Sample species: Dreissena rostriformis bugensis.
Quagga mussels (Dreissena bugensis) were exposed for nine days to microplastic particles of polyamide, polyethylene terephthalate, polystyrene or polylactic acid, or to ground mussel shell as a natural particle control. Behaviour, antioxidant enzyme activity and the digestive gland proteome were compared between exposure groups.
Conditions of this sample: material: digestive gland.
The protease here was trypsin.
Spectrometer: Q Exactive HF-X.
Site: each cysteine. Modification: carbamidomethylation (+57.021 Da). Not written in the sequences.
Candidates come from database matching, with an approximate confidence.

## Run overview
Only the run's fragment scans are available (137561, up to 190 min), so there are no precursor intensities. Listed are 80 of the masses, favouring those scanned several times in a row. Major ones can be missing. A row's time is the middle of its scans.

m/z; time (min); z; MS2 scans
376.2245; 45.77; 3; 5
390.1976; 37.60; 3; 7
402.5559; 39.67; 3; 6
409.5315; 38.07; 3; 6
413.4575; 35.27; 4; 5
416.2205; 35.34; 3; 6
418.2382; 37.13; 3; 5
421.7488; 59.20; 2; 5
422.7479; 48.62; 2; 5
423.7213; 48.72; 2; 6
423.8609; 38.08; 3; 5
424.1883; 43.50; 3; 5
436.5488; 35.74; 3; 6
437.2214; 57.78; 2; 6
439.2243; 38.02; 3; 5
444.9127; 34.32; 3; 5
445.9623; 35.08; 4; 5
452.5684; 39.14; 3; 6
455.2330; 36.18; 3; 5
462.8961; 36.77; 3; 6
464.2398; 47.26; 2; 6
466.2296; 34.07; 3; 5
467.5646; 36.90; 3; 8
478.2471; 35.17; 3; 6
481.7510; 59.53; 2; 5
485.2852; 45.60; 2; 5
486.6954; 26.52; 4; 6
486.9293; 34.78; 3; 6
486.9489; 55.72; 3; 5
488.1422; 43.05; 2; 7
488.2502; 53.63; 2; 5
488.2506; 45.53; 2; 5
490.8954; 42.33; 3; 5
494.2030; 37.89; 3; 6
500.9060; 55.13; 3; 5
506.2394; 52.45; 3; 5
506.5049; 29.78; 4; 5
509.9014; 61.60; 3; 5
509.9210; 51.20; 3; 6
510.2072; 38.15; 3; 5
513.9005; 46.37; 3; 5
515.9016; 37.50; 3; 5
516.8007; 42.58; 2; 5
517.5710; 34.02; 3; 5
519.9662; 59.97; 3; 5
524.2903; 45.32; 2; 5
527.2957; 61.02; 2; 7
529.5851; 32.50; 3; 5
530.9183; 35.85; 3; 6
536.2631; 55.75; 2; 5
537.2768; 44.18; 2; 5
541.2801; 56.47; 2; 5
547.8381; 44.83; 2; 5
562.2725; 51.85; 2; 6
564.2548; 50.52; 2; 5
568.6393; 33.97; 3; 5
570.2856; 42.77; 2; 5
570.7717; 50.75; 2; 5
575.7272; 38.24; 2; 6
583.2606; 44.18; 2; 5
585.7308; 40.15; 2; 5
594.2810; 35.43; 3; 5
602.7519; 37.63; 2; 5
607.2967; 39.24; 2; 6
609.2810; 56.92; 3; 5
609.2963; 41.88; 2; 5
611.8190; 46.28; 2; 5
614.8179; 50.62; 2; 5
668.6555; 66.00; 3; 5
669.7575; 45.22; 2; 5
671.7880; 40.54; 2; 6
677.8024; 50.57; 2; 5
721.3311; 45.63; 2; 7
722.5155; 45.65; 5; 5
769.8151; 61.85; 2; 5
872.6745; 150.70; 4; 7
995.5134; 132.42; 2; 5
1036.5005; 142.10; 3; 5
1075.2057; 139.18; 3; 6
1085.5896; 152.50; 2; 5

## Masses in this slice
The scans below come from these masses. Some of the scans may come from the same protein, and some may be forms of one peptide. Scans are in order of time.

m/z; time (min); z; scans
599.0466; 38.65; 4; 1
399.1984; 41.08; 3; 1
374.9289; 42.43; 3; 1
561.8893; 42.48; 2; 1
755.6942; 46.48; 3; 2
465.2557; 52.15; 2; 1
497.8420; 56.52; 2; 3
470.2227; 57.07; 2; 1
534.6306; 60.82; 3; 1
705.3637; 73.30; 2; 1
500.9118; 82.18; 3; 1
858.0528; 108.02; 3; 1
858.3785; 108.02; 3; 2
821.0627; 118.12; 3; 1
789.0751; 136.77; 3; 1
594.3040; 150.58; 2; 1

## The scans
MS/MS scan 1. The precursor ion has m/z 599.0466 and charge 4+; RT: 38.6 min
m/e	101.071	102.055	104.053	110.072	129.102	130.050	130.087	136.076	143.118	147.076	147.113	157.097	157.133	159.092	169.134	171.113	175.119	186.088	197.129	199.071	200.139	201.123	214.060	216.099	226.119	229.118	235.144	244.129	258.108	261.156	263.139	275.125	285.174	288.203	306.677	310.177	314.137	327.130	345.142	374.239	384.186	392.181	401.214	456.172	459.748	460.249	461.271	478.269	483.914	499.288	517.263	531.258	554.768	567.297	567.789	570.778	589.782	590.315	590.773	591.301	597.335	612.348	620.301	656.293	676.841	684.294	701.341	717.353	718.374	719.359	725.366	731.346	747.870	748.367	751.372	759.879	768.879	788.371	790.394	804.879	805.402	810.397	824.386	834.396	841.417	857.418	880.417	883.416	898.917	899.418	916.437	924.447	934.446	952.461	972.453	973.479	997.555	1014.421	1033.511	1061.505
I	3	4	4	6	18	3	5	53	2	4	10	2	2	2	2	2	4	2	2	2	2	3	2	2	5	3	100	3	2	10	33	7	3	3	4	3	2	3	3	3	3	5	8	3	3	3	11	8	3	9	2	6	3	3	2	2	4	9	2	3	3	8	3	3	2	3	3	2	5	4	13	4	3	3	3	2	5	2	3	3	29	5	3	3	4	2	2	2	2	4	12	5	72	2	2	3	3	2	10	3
Matches:
* KGSQPVEMSPIEHSHRDPAYK - almost certain
Fragment assignments: {"101.071": "imm Q", "102.055": "imm E", "104.053": "imm M", "110.072": "imm H", "129.102": "y1-H2O", "130.087": "y1-NH3", "136.076": "imm Y", "147.076": "y2-NH3²⁺", "147.113": "y1", "310.177": "y2", "384.186": "b4-NH3", "401.214": "b4", "478.269": "y4", "483.914": "y12³⁺", "597.335": "b6", "620.301": "y10²⁺", "676.841": "y11²⁺", "701.341": "int. PIEHSH", "725.366": "y12²⁺", "759.879": "y13-H2O²⁺", "768.879": "y13²⁺", "834.396": "y14²⁺", "857.418": "b8", "898.917": "y15²⁺", "899.418": "y15²⁺ M+1", "973.479": "y8", "1033.511": "b19-H2O²⁺"}
Probably co-isolated: YVESQESLNK, 2+, precursor 598.79. Ions: y2 261.156, b2 263.139, y3 374.239, b3 392.181, y4 461.271, y5 590.315, y6 718.374, y7 805.402, y8 934.446

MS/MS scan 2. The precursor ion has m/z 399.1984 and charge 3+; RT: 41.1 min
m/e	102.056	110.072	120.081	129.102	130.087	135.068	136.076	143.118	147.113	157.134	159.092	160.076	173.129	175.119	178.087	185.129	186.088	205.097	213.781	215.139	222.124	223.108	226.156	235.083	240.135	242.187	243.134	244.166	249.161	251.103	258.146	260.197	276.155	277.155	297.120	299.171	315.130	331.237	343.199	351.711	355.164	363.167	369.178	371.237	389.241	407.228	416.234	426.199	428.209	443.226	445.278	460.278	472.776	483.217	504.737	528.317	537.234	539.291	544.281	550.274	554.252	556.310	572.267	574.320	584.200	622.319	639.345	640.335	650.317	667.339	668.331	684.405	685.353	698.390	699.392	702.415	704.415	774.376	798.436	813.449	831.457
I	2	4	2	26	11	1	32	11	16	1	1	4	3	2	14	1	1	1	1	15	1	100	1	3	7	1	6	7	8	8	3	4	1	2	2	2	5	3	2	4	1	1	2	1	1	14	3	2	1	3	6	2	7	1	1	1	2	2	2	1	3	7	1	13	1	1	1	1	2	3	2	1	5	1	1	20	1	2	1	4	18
Matches:
* GINHTEGGWPK - highly likely
Fragment assignments: {"102.056": "imm E", "110.072": "imm H", "129.102": "y1-H2O", "130.087": "y1-NH3", "143.118": "a2", "147.113": "y1", "159.092": "imm W", "226.156": "y2-H2O", "244.166": "y2", "355.164": "b7²⁺", "504.737": "y9-NH3²⁺", "544.281": "y5", "774.376": "y7"}
Probably co-isolated: SYIEKENALK, 3+, precursor 398.88. Ions: b2 251.103, y2 260.197, y4 445.278, y5 574.320, y6 702.415, y7 831.457

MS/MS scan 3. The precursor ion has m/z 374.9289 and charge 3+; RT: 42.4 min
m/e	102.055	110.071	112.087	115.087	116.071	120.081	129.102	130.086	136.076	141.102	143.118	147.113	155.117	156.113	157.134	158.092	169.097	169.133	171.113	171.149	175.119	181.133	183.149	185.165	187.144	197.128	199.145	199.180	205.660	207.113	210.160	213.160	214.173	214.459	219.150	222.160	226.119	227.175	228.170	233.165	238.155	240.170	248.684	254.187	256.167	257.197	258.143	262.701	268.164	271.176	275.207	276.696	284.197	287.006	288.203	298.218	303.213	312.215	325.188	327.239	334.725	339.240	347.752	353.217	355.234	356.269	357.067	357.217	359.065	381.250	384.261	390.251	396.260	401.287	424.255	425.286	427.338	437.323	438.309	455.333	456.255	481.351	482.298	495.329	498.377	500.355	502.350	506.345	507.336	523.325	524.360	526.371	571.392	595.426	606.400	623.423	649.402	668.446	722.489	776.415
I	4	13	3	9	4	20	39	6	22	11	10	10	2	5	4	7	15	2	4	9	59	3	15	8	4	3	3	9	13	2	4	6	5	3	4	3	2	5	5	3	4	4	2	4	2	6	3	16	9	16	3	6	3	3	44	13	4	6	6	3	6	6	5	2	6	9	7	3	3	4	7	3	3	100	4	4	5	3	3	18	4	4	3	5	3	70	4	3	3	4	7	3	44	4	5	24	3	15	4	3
Matches:
* KKVVPAVIIR - almost certain
Fragment assignments: {"112.087": "imm R-NH3", "129.102": "b2²⁺", "141.102": "int. PA-CO", "143.118": "int. AV-CO", "158.092": "y1-NH3", "169.097": "int. PA", "169.133": "int. VP-CO", "171.113": "int. AV", "171.149": "int. VV-CO", "175.119": "y1", "185.165": "int. VI-CO", "197.128": "int. VP", "199.145": "int. VV", "199.180": "int. II-CO", "213.160": "int. VI", "227.175": "int. II", "228.170": "b4²⁺", "240.170": "b2-NH3", "257.197": "b2", "268.164": "int. VPA", "271.176": "y2-NH3", "276.696": "b5²⁺", "284.197": "int. AVI", "288.203": "y2", "303.213": "b6-H2O²⁺", "312.215": "b6²⁺", "327.239": "int. KVV", "334.725": "y6²⁺", "339.240": "b3-NH3", "356.269": "b3", "381.250": "int. PAVI", "384.261": "y7²⁺", "401.287": "y3", "425.286": "y8-NH3²⁺", "427.338": "a4", "437.323": "b4-H2O", "438.309": "b4-NH3", "455.333": "b4", "500.355": "y4", "571.392": "y5", "595.426": "a6", "606.400": "b6-NH3", "623.423": "b6", "668.446": "y6", "722.489": "b7"}

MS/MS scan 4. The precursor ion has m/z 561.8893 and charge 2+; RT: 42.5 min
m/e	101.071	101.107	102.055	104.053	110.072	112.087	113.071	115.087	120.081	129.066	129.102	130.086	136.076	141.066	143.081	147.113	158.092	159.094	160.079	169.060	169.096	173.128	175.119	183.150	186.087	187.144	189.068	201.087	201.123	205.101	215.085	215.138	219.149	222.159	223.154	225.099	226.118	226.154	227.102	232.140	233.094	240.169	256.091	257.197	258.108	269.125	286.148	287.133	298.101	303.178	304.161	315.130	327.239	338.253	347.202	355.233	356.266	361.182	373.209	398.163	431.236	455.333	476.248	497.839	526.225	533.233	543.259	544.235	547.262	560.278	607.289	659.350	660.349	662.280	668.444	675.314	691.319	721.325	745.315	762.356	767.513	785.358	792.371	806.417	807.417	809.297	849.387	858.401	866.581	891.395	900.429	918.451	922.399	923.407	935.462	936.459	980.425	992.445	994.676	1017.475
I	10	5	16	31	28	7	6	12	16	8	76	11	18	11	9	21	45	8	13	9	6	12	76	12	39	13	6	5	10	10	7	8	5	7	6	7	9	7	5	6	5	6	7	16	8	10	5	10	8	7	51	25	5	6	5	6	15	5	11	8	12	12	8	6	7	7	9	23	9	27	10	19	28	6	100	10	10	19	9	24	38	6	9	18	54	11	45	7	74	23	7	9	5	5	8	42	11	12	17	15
The same neutral mass as scan 3, in a different charge state and at about the same time. Recurring here: scan 3's b2, b3, b4, y1 and y6.
Matches:
* KKVVPAVIIR - almost certain
Fragment assignments: {"101.107": "a1", "112.087": "imm R-NH3", "158.092": "y1-NH3", "159.094": "y1-NH3 M+1", "175.119": "y1", "240.169": "b2-NH3", "257.197": "b2", "327.239": "int. KVV", "338.253": "b3-H2O", "356.266": "b3", "455.333": "b4", "497.839": "y9²⁺", "668.444": "y6", "767.513": "y7", "866.581": "y8", "994.676": "y9"}
Probably co-isolated: NAEFVEQQR, 2+, precursor 560.77. Ions: b2 186.087, y2 303.178, b3 315.130, y3 431.236, y4 560.278, y5 659.350, y6 806.417, y7 935.462

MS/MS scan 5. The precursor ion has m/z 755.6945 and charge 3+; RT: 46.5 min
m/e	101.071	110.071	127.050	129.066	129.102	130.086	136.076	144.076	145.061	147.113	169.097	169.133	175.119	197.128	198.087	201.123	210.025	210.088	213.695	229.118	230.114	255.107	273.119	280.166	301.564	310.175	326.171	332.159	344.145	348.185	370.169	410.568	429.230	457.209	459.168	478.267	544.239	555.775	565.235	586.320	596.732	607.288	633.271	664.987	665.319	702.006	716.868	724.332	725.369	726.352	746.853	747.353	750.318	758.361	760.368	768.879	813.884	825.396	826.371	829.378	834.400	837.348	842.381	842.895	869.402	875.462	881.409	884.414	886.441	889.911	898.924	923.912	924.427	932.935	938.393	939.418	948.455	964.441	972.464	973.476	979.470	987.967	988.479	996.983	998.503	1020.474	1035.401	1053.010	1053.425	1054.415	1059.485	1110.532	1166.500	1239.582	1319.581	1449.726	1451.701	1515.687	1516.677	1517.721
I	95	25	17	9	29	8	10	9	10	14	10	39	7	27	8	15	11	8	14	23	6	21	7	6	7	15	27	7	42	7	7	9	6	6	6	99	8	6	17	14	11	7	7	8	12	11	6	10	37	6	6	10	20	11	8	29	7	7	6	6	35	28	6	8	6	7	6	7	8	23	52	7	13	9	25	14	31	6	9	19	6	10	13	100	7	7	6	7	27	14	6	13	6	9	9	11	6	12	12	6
Against scan 1, the neutral mass is about 128.10 Da lighter. Recurring here: scan 1's y1, y2, y4, y8, y12²⁺, y13²⁺, y14²⁺ and y15²⁺. Moved by the same mass: that scan's b4 to 273.119 (b3 here).
Matches:
* GSQPVEMSPIEHSHRDPAYK - almost certain
Fragment assignments: {"101.071": "imm Q", "110.071": "imm H", "127.050": "b2-H2O", "129.102": "y1-H2O", "130.086": "y1-NH3", "136.076": "imm Y", "145.061": "b2", "147.113": "y1", "169.097": "int. PA", "169.133": "int. PV-CO", "197.128": "int. PV", "201.123": "int. VE-CO", "229.118": "int. VE", "255.107": "b3-H2O", "273.119": "b3", "310.175": "y2", "326.171": "int. PVE", "332.159": "int. PAY", "370.169": "b4", "457.209": "int. PVEM", "478.267": "y4", "544.239": "int. PVEMS", "555.775": "y9²⁺", "664.987": "y17³⁺", "665.319": "y17³⁺ M+1", "725.369": "y12²⁺", "750.318": "b14-NH3²⁺", "760.368": "y13-NH3²⁺", "768.879": "y13²⁺", "825.396": "y14-H2O²⁺", "834.400": "y14²⁺", "886.441": "y7", "889.911": "y15-H2O²⁺", "898.924": "y15²⁺", "948.455": "y16²⁺", "973.476": "y8", "987.967": "y17-H2O²⁺", "988.479": "y17-NH3²⁺", "996.983": "y17²⁺", "1110.532": "y9", "1239.582": "y10", "1449.726": "y12", "1516.677": "b14"}

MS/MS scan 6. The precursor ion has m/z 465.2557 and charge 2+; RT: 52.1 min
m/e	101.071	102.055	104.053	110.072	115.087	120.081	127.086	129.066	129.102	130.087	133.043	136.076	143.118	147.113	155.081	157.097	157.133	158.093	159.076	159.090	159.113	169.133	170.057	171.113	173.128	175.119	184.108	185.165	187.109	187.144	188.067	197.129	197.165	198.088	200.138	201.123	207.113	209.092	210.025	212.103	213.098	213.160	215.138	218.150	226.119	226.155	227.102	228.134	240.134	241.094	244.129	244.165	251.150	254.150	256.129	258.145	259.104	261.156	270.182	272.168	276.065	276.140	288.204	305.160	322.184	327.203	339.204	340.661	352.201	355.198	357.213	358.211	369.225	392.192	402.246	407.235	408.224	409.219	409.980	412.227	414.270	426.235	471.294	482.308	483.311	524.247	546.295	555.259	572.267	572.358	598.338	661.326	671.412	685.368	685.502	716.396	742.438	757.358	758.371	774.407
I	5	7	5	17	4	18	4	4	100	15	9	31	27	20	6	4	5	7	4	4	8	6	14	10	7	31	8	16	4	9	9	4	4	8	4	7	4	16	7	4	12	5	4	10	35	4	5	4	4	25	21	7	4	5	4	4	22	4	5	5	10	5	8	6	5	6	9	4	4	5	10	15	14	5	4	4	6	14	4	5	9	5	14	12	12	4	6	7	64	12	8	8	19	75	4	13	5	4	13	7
Matches:
* (carb)-GSAVTGPVAK - highly likely
Fragment assignments: {"129.102": "y1-H2O", "130.087": "y1-NH3", "147.113": "y1", "170.057": "b2-H2O", "188.067": "b2", "200.138": "y2-H2O", "201.123": "y2-NH3", "218.150": "y2", "241.094": "b3-H2O", "259.104": "b3", "327.203": "y7-H2O²⁺", "414.270": "y4", "471.294": "y5", "671.412": "y7"}

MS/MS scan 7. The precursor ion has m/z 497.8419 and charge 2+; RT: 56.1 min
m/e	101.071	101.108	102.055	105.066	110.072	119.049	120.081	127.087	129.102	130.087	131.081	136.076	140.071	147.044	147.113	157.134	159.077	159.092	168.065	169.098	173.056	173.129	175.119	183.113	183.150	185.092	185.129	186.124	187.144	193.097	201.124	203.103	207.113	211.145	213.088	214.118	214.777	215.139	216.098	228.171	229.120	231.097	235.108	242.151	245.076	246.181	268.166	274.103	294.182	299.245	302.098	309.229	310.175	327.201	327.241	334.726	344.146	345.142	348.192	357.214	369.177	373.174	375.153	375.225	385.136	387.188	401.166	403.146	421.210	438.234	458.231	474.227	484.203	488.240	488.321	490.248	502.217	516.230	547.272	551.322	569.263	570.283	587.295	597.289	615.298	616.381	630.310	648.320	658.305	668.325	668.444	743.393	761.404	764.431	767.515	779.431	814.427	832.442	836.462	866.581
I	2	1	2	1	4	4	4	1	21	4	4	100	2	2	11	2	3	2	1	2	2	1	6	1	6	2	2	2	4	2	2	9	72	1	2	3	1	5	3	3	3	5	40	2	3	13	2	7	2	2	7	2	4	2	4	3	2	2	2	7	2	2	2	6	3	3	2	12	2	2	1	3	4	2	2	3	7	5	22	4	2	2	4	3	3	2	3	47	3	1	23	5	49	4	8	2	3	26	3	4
Against scan 4, this peptide measures about 128.09 Da lighter. Shared peaks include that scan's y1, y6, y7 and y8. Moved by the same mass: scan 4's b3 to 228.171 (b2 here), b4 to 327.241 (b3 here).
Matches:
* KVVPAVIIR - highly likely
Fragment assignments: {"101.108": "a1", "175.119": "y1", "211.145": "b2-NH3", "228.171": "b2", "299.245": "a3", "309.229": "b3-H2O", "327.241": "b3", "334.726": "y6²⁺", "668.444": "y6", "767.515": "y7", "866.581": "y8"}
Probably co-isolated: YALTGDEVK, 2+, precursor 498.26. Ions: y1 147.113, b2 235.108, y2 246.181, b3 348.192, y3 375.225, y4 490.248, y5 547.272, y6 648.320, y7 761.404, y8 832.442

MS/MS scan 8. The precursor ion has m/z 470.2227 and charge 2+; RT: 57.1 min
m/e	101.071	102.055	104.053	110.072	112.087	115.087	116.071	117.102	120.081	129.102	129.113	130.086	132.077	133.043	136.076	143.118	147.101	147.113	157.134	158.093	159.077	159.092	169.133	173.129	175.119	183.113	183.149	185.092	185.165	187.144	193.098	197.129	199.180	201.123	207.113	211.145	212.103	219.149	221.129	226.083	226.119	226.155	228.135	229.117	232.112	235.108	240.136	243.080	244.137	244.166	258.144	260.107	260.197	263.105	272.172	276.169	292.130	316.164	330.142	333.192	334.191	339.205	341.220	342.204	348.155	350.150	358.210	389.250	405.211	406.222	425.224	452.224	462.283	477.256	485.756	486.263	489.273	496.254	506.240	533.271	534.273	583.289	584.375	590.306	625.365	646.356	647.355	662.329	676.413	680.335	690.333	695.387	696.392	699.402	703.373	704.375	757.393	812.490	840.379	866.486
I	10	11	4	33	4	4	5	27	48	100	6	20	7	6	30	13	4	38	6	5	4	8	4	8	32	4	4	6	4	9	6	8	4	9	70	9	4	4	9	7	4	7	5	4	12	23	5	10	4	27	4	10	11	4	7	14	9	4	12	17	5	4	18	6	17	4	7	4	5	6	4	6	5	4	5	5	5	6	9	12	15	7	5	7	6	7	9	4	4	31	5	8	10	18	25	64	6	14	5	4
Matches:
* VCPSYWK - highly likely
Fragment assignments: {"129.102": "y1-H2O", "130.086": "y1-NH3", "133.043": "imm C(cam)", "136.076": "imm Y", "147.113": "y1", "159.092": "imm W", "232.112": "a2", "260.107": "b2", "316.164": "y2-NH3", "333.192": "y2", "496.254": "y3", "583.289": "y4", "662.329": "y5-H2O", "680.335": "y5", "840.379": "y6"}
Probably co-isolated: SFGLQETR, 2+, precursor 469.24. Ions: y1 175.119, b2 235.108, y2 276.169, b3 292.130, b4 405.211, b5 533.271, y6 703.373

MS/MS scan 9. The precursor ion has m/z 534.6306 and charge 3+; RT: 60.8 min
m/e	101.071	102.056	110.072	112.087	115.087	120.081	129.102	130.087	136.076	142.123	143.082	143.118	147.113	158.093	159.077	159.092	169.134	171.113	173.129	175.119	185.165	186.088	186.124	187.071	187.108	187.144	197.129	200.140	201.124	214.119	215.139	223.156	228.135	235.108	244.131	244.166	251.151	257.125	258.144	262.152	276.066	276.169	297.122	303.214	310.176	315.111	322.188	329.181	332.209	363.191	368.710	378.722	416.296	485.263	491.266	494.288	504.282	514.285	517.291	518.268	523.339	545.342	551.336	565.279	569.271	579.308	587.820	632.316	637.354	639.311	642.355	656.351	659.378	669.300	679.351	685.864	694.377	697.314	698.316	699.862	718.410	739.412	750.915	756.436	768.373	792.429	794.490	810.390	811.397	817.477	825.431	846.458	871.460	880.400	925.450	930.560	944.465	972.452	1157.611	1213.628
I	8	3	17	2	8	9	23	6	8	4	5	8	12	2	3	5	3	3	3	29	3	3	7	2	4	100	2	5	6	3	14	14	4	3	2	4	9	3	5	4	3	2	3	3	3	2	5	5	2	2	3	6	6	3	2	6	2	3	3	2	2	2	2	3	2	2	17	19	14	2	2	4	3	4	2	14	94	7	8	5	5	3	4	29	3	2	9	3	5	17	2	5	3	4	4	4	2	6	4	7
Matches:
* TINVFRDPNEIKR - almost certain
Fragment assignments: {"102.056": "imm E", "112.087": "imm R-NH3", "120.081": "imm F", "158.093": "y1-NH3", "175.119": "y1", "186.124": "int. NV-CO", "187.144": "a2", "197.129": "b2-H2O", "200.140": "y3-NH3²⁺", "214.119": "int. NV", "215.139": "b2", "228.135": "int. IN", "303.214": "y2", "329.181": "b3", "378.722": "y6²⁺", "416.296": "y3", "514.285": "y8²⁺", "517.291": "int. NVFR", "545.342": "y4", "579.308": "y9-NH3²⁺", "587.820": "y9²⁺", "637.354": "y10²⁺", "642.355": "y5-NH3", "659.378": "y5", "685.864": "y11-NH3²⁺", "694.377": "y11²⁺", "739.412": "y6-NH3", "750.915": "y12²⁺", "756.436": "y6", "871.460": "y7", "1157.611": "y9-NH3"}

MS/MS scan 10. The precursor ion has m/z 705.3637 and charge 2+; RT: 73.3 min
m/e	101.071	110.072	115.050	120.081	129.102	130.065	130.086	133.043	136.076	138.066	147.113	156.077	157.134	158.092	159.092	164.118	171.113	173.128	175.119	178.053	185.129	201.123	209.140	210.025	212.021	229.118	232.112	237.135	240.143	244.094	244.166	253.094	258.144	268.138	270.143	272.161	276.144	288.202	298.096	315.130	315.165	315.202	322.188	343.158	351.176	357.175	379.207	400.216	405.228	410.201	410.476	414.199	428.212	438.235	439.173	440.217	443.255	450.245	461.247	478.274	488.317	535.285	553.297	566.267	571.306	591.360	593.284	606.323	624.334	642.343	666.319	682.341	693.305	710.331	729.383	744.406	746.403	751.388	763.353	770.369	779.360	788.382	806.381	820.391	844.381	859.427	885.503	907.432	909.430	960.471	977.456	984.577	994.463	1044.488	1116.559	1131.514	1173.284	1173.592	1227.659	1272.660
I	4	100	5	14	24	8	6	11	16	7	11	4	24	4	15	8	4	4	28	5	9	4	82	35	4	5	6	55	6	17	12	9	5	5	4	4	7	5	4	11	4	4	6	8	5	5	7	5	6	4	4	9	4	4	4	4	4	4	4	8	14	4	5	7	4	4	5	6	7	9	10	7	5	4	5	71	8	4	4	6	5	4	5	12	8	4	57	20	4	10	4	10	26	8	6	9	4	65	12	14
Matches: unknown
Part of the spectrum fits: WDHTGLLCHSSGCDVTLR, 3+, precursor 705.32. Ions: y1 175.119, y2 288.202, b3 439.173, y4 488.317, y8 907.432, y9 994.463, y10 1131.514

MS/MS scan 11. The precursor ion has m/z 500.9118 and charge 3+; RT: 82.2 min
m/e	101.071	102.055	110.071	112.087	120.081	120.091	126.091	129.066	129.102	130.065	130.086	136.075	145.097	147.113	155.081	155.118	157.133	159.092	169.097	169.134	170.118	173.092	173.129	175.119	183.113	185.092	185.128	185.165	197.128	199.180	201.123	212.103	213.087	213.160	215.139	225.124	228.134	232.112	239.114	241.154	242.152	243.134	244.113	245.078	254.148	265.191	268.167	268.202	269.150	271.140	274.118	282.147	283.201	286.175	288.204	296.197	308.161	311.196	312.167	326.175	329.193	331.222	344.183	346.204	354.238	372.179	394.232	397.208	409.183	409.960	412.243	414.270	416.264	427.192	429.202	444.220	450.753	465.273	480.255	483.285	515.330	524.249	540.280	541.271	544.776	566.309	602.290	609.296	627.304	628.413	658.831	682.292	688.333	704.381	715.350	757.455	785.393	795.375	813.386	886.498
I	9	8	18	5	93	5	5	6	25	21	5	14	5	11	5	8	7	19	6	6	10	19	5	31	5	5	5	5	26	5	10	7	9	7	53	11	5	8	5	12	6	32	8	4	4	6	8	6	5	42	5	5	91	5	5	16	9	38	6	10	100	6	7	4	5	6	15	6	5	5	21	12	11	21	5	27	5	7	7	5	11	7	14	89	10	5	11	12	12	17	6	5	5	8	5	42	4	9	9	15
Matches:
* TSTHISWFPDGPR - almost certain
Fragment assignments: {"110.071": "imm H", "112.087": "imm R-NH3", "120.081": "imm F", "159.092": "imm W", "175.119": "y1", "271.140": "y5²⁺", "312.167": "y3-NH3", "329.193": "y3", "409.183": "b4-H2O", "427.192": "b4", "429.202": "y7-NH3²⁺", "444.220": "y4", "524.249": "y5-NH3", "540.280": "b5", "541.271": "y5", "609.296": "b6-H2O", "627.304": "b6", "688.333": "y6", "785.393": "a7", "795.375": "b7-H2O", "813.386": "b7"}

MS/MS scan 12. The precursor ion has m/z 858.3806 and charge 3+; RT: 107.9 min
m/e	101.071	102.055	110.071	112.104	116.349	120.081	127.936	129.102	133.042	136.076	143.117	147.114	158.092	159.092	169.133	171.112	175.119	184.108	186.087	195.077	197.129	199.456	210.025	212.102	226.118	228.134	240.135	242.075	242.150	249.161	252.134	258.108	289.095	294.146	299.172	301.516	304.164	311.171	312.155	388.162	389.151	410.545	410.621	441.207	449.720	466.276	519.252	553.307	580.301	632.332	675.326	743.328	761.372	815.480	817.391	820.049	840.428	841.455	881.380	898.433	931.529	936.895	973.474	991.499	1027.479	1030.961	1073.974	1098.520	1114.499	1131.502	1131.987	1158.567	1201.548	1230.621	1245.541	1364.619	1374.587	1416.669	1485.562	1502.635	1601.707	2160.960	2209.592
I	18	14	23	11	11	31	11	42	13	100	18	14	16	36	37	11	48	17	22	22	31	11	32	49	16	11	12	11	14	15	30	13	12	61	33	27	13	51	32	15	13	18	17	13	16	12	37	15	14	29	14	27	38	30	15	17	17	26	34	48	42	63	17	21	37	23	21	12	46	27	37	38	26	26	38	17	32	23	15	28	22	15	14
Matches:
* NPVDSGIQCVQEMSEHEINTER with an M+1 precursor - about even
* NPVDSGIQ(deam)CVQEMSEHEINTER - about even
Deamidation and a 13C precursor both add about 1 Da.
Fragment assignments (best match): {"101.071": "imm Q", "102.055": "imm E", "110.071": "imm H", "133.042": "imm C(cam)", "143.117": "int. GI-CO", "158.092": "y1-NH3", "169.133": "int. PV-CO", "171.112": "int. GI", "175.119": "y1", "184.108": "a2", "195.077": "b2-NH3", "197.129": "int. PV", "212.102": "b2", "228.134": "int. VQ", "242.150": "int. IQ", "258.108": "int. QE", "289.095": "int. QC", "294.146": "b3-NH3", "299.172": "int. GIQ", "304.164": "y2", "311.171": "b3", "312.155": "int. PVD", "388.162": "int. QCV", "441.207": "y7-NH3²⁺", "449.720": "y7²⁺", "519.252": "y4", "632.332": "y5", "743.328": "y12-NH3²⁺", "761.372": "y6", "881.380": "y14²⁺", "898.433": "y7", "936.895": "y15-NH3²⁺", "1027.479": "y8", "1073.974": "y18²⁺", "1114.499": "y9", "1131.502": "y19²⁺", "1245.541": "y10", "1374.587": "y11", "1502.635": "y12", "1601.707": "y13"}

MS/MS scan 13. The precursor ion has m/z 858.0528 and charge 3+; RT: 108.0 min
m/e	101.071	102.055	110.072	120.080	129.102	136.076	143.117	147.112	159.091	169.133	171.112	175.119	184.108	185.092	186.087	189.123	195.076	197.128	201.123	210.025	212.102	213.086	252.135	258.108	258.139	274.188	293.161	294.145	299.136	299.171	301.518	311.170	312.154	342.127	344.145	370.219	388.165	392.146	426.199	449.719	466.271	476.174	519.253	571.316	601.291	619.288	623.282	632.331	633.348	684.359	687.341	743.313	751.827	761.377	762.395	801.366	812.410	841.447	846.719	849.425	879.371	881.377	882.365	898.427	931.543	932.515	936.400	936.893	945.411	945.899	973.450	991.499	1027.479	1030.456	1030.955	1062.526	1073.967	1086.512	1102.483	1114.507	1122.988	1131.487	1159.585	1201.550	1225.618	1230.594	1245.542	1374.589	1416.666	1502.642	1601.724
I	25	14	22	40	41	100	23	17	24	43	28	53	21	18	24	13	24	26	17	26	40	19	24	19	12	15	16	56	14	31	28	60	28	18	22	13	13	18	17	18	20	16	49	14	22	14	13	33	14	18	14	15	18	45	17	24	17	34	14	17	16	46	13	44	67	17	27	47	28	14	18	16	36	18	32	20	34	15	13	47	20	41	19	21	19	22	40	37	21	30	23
Matches:
* NPVDSGIQCVQEMSEHEINTER - almost certain
Fragment assignments: {"101.071": "imm Q", "102.055": "imm E", "110.072": "imm H", "143.117": "int. GI-CO", "169.133": "int. PV-CO", "171.112": "int. GI", "175.119": "y1", "184.108": "a2", "195.076": "b2-NH3", "197.128": "int. PV", "212.102": "b2", "258.108": "int. QE", "293.161": "b3-H2O", "294.145": "b3-NH3", "299.171": "int. GIQ", "311.170": "b3", "312.154": "int. PVD", "388.165": "int. QCV", "426.199": "b4", "449.719": "y7²⁺", "519.253": "y4", "623.282": "y10²⁺", "632.331": "y5", "743.313": "y12-NH3²⁺", "751.827": "y12²⁺", "761.377": "y6", "801.366": "y13²⁺", "881.377": "y14²⁺", "898.427": "y7", "936.400": "y15-H2O²⁺", "936.893": "y15-NH3²⁺", "945.411": "y15²⁺", "1027.479": "y8", "1030.456": "y17²⁺", "1030.955": "y17²⁺ M+1", "1073.967": "y18²⁺", "1114.507": "y9", "1122.988": "y19-NH3²⁺", "1131.487": "y19²⁺", "1245.542": "y10", "1374.589": "y11", "1502.642": "y12", "1601.724": "y13"}

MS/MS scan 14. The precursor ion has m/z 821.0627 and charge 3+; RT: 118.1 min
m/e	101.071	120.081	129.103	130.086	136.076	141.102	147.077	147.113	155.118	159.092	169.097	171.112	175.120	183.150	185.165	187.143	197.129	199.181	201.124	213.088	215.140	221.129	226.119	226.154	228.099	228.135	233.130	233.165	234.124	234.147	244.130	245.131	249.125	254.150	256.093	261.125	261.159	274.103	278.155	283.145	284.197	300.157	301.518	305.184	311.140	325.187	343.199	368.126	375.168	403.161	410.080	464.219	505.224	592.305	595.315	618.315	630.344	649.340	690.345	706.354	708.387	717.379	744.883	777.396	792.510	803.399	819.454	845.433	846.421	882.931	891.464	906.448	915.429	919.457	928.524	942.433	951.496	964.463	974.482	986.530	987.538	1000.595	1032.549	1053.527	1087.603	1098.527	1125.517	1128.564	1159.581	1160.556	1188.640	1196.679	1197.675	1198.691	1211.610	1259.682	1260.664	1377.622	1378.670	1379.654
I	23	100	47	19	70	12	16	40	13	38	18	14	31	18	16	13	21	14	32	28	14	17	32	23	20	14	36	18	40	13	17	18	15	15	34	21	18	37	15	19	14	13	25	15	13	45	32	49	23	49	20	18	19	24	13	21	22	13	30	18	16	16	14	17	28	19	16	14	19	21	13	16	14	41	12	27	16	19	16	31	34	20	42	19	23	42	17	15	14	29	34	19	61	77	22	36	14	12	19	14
Matches:
* DGTFIYFEDNAGVIVNNKGEMK - almost certain
Fragment assignments: {"120.081": "imm F", "129.103": "y1-H2O", "130.086": "y1-NH3", "136.076": "imm Y", "147.113": "y1", "228.135": "int. AGV", "256.093": "b3-H2O", "261.125": "y2-NH3", "274.103": "b3", "278.155": "y2", "403.161": "b4-H2O", "464.219": "y4", "592.305": "y5", "630.344": "y12²⁺", "706.354": "y6", "744.883": "y14²⁺", "882.931": "y16²⁺", "919.457": "y8", "964.463": "y17²⁺", "1032.549": "y9", "1188.640": "y11", "1259.682": "y12"}

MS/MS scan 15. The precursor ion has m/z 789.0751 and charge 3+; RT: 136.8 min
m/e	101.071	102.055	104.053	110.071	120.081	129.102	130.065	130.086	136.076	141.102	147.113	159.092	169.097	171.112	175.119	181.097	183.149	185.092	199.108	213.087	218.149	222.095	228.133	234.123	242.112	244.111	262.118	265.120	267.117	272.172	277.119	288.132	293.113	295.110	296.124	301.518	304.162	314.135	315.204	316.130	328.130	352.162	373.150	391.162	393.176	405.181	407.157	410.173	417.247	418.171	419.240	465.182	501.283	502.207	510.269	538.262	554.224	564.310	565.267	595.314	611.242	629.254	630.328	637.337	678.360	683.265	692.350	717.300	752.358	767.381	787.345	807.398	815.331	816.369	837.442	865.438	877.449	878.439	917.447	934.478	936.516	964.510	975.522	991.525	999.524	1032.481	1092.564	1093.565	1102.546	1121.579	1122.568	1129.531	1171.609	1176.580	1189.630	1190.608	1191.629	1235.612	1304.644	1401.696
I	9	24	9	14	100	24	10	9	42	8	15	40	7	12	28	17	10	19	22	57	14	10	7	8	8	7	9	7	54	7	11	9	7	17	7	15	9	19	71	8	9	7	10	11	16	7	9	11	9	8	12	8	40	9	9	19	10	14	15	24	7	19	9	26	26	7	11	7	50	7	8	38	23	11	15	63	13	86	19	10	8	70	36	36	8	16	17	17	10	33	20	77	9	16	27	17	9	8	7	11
Matches:
* SAELHVDIVPDPTLAENFIER - almost certain
Fragment assignments: {"102.055": "imm E", "110.071": "imm H", "120.081": "imm F", "175.119": "y1", "296.124": "int. DPT-H2O", "304.162": "y2", "314.135": "int. DPT", "352.162": "int. HVD", "373.150": "int. ENF-H2O", "391.162": "int. ENF", "417.247": "y3", "510.269": "a5", "538.262": "b5", "564.310": "y4", "595.314": "y10²⁺", "637.337": "b6", "678.360": "y5", "692.350": "y12-H2O²⁺", "752.358": "b7", "807.398": "y6", "837.442": "a8", "865.438": "b8", "878.439": "y7", "936.516": "a9", "964.510": "b9", "991.525": "y8", "1092.564": "y9", "1093.565": "y9 M+1", "1171.609": "y10-H2O", "1176.580": "b11", "1189.630": "y10", "1304.644": "y11", "1401.696": "y12"}

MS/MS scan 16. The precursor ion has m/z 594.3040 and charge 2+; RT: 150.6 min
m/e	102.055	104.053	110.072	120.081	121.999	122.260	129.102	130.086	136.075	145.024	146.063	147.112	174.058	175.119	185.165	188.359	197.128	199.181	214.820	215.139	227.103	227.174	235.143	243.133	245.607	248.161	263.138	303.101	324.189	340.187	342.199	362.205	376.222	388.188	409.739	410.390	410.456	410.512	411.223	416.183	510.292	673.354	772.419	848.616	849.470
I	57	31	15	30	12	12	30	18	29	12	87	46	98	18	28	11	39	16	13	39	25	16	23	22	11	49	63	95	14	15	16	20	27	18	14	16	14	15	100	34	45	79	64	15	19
Matches:
* (ac)-MEIVYVYTK - almost certain
Fragment assignments: {"102.055": "imm E", "104.053": "imm M", "129.102": "y1-H2O", "130.086": "y1-NH3", "136.075": "imm Y", "146.063": "a1", "147.112": "y1", "174.058": "b1", "215.139": "int. EI-CO", "235.143": "int. VY-CO", "243.133": "int. EI", "248.161": "y2", "263.138": "int. VY", "303.101": "b2", "324.189": "int. EIV-H2O", "342.199": "int. EIV", "362.205": "int. VYV", "376.222": "int. IVY", "388.188": "a3", "411.223": "y3", "416.183": "b3", "510.292": "y4", "673.354": "y5", "772.419": "y6"}

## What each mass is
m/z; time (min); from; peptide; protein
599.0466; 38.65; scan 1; KGSQPVEMSPIEHSHRDPAYK; Dynein intermediate chain 3, ciliary (A0A9D4DEQ3)
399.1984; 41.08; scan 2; GINHTEGGWPK; Dynein intermediate chain 3, ciliary (A0A9D4DEQ3)
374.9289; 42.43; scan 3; KKVVPAVIIR; Large ribosomal subunit protein uL14 (A0A9D4C1P8)
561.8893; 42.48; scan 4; KKVVPAVIIR; Large ribosomal subunit protein uL14 (A0A9D4C1P8)
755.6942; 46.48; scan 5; GSQPVEMSPIEHSHRDPAYK; Dynein intermediate chain 3, ciliary (A0A9D4DEQ3)
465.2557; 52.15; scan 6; (carb)-GSAVTGPVAK; Large ribosomal subunit protein uL14 (A0A9D4C1P8)
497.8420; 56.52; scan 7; KVVPAVIIR; Large ribosomal subunit protein uL14 (A0A9D4C1P8)
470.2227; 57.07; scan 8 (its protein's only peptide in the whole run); VCPSYWK; C-type lectin domain-containing protein (A0A9D4KL29) (rests on one peptide)
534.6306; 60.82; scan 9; TINVFRDPNEIKR; Dynein intermediate chain 3, ciliary (A0A9D4DEQ3)
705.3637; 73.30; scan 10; unknown; -
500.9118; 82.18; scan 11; TSTHISWFPDGPR; Dynein intermediate chain 3, ciliary (A0A9D4DEQ3)
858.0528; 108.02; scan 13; NPVDSGIQCVQEMSEHEINTER; Dynein intermediate chain 3, ciliary (A0A9D4DEQ3)
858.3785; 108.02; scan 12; NPVDSGIQCVQEMSEHEINTER with an M+1 precursor (uncertain); Dynein intermediate chain 3, ciliary (A0A9D4DEQ3)
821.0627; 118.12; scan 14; DGTFIYFEDNAGVIVNNKGEMK; Large ribosomal subunit protein uL14 (A0A9D4C1P8)
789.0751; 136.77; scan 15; SAELHVDIVPDPTLAENFIER; Dynein intermediate chain 3, ciliary (A0A9D4DEQ3)
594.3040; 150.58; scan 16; (ac)-MEIVYVYTK; Dynein intermediate chain 3, ciliary (A0A9D4DEQ3)

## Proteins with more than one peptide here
- Scans 1, 2, 5, 9, 11, 12, 13, 15 and 16: 8 peptides of Dynein intermediate chain 3, ciliary (DPMN_181571, A0A9D4DEQ3, Dreissena polymorpha). These scans cover residues 1-9, 24-66, 73-83, 150-175 and 247-267 of its 596 residues.
- Scans 3, 4, 6, 7 and 14: 4 peptides of Large ribosomal subunit protein uL14 (DPMN_058210, A0A9D4C1P8, Dreissena polymorpha). These scans cover residues 74-83 and 92-123 of its 140 residues.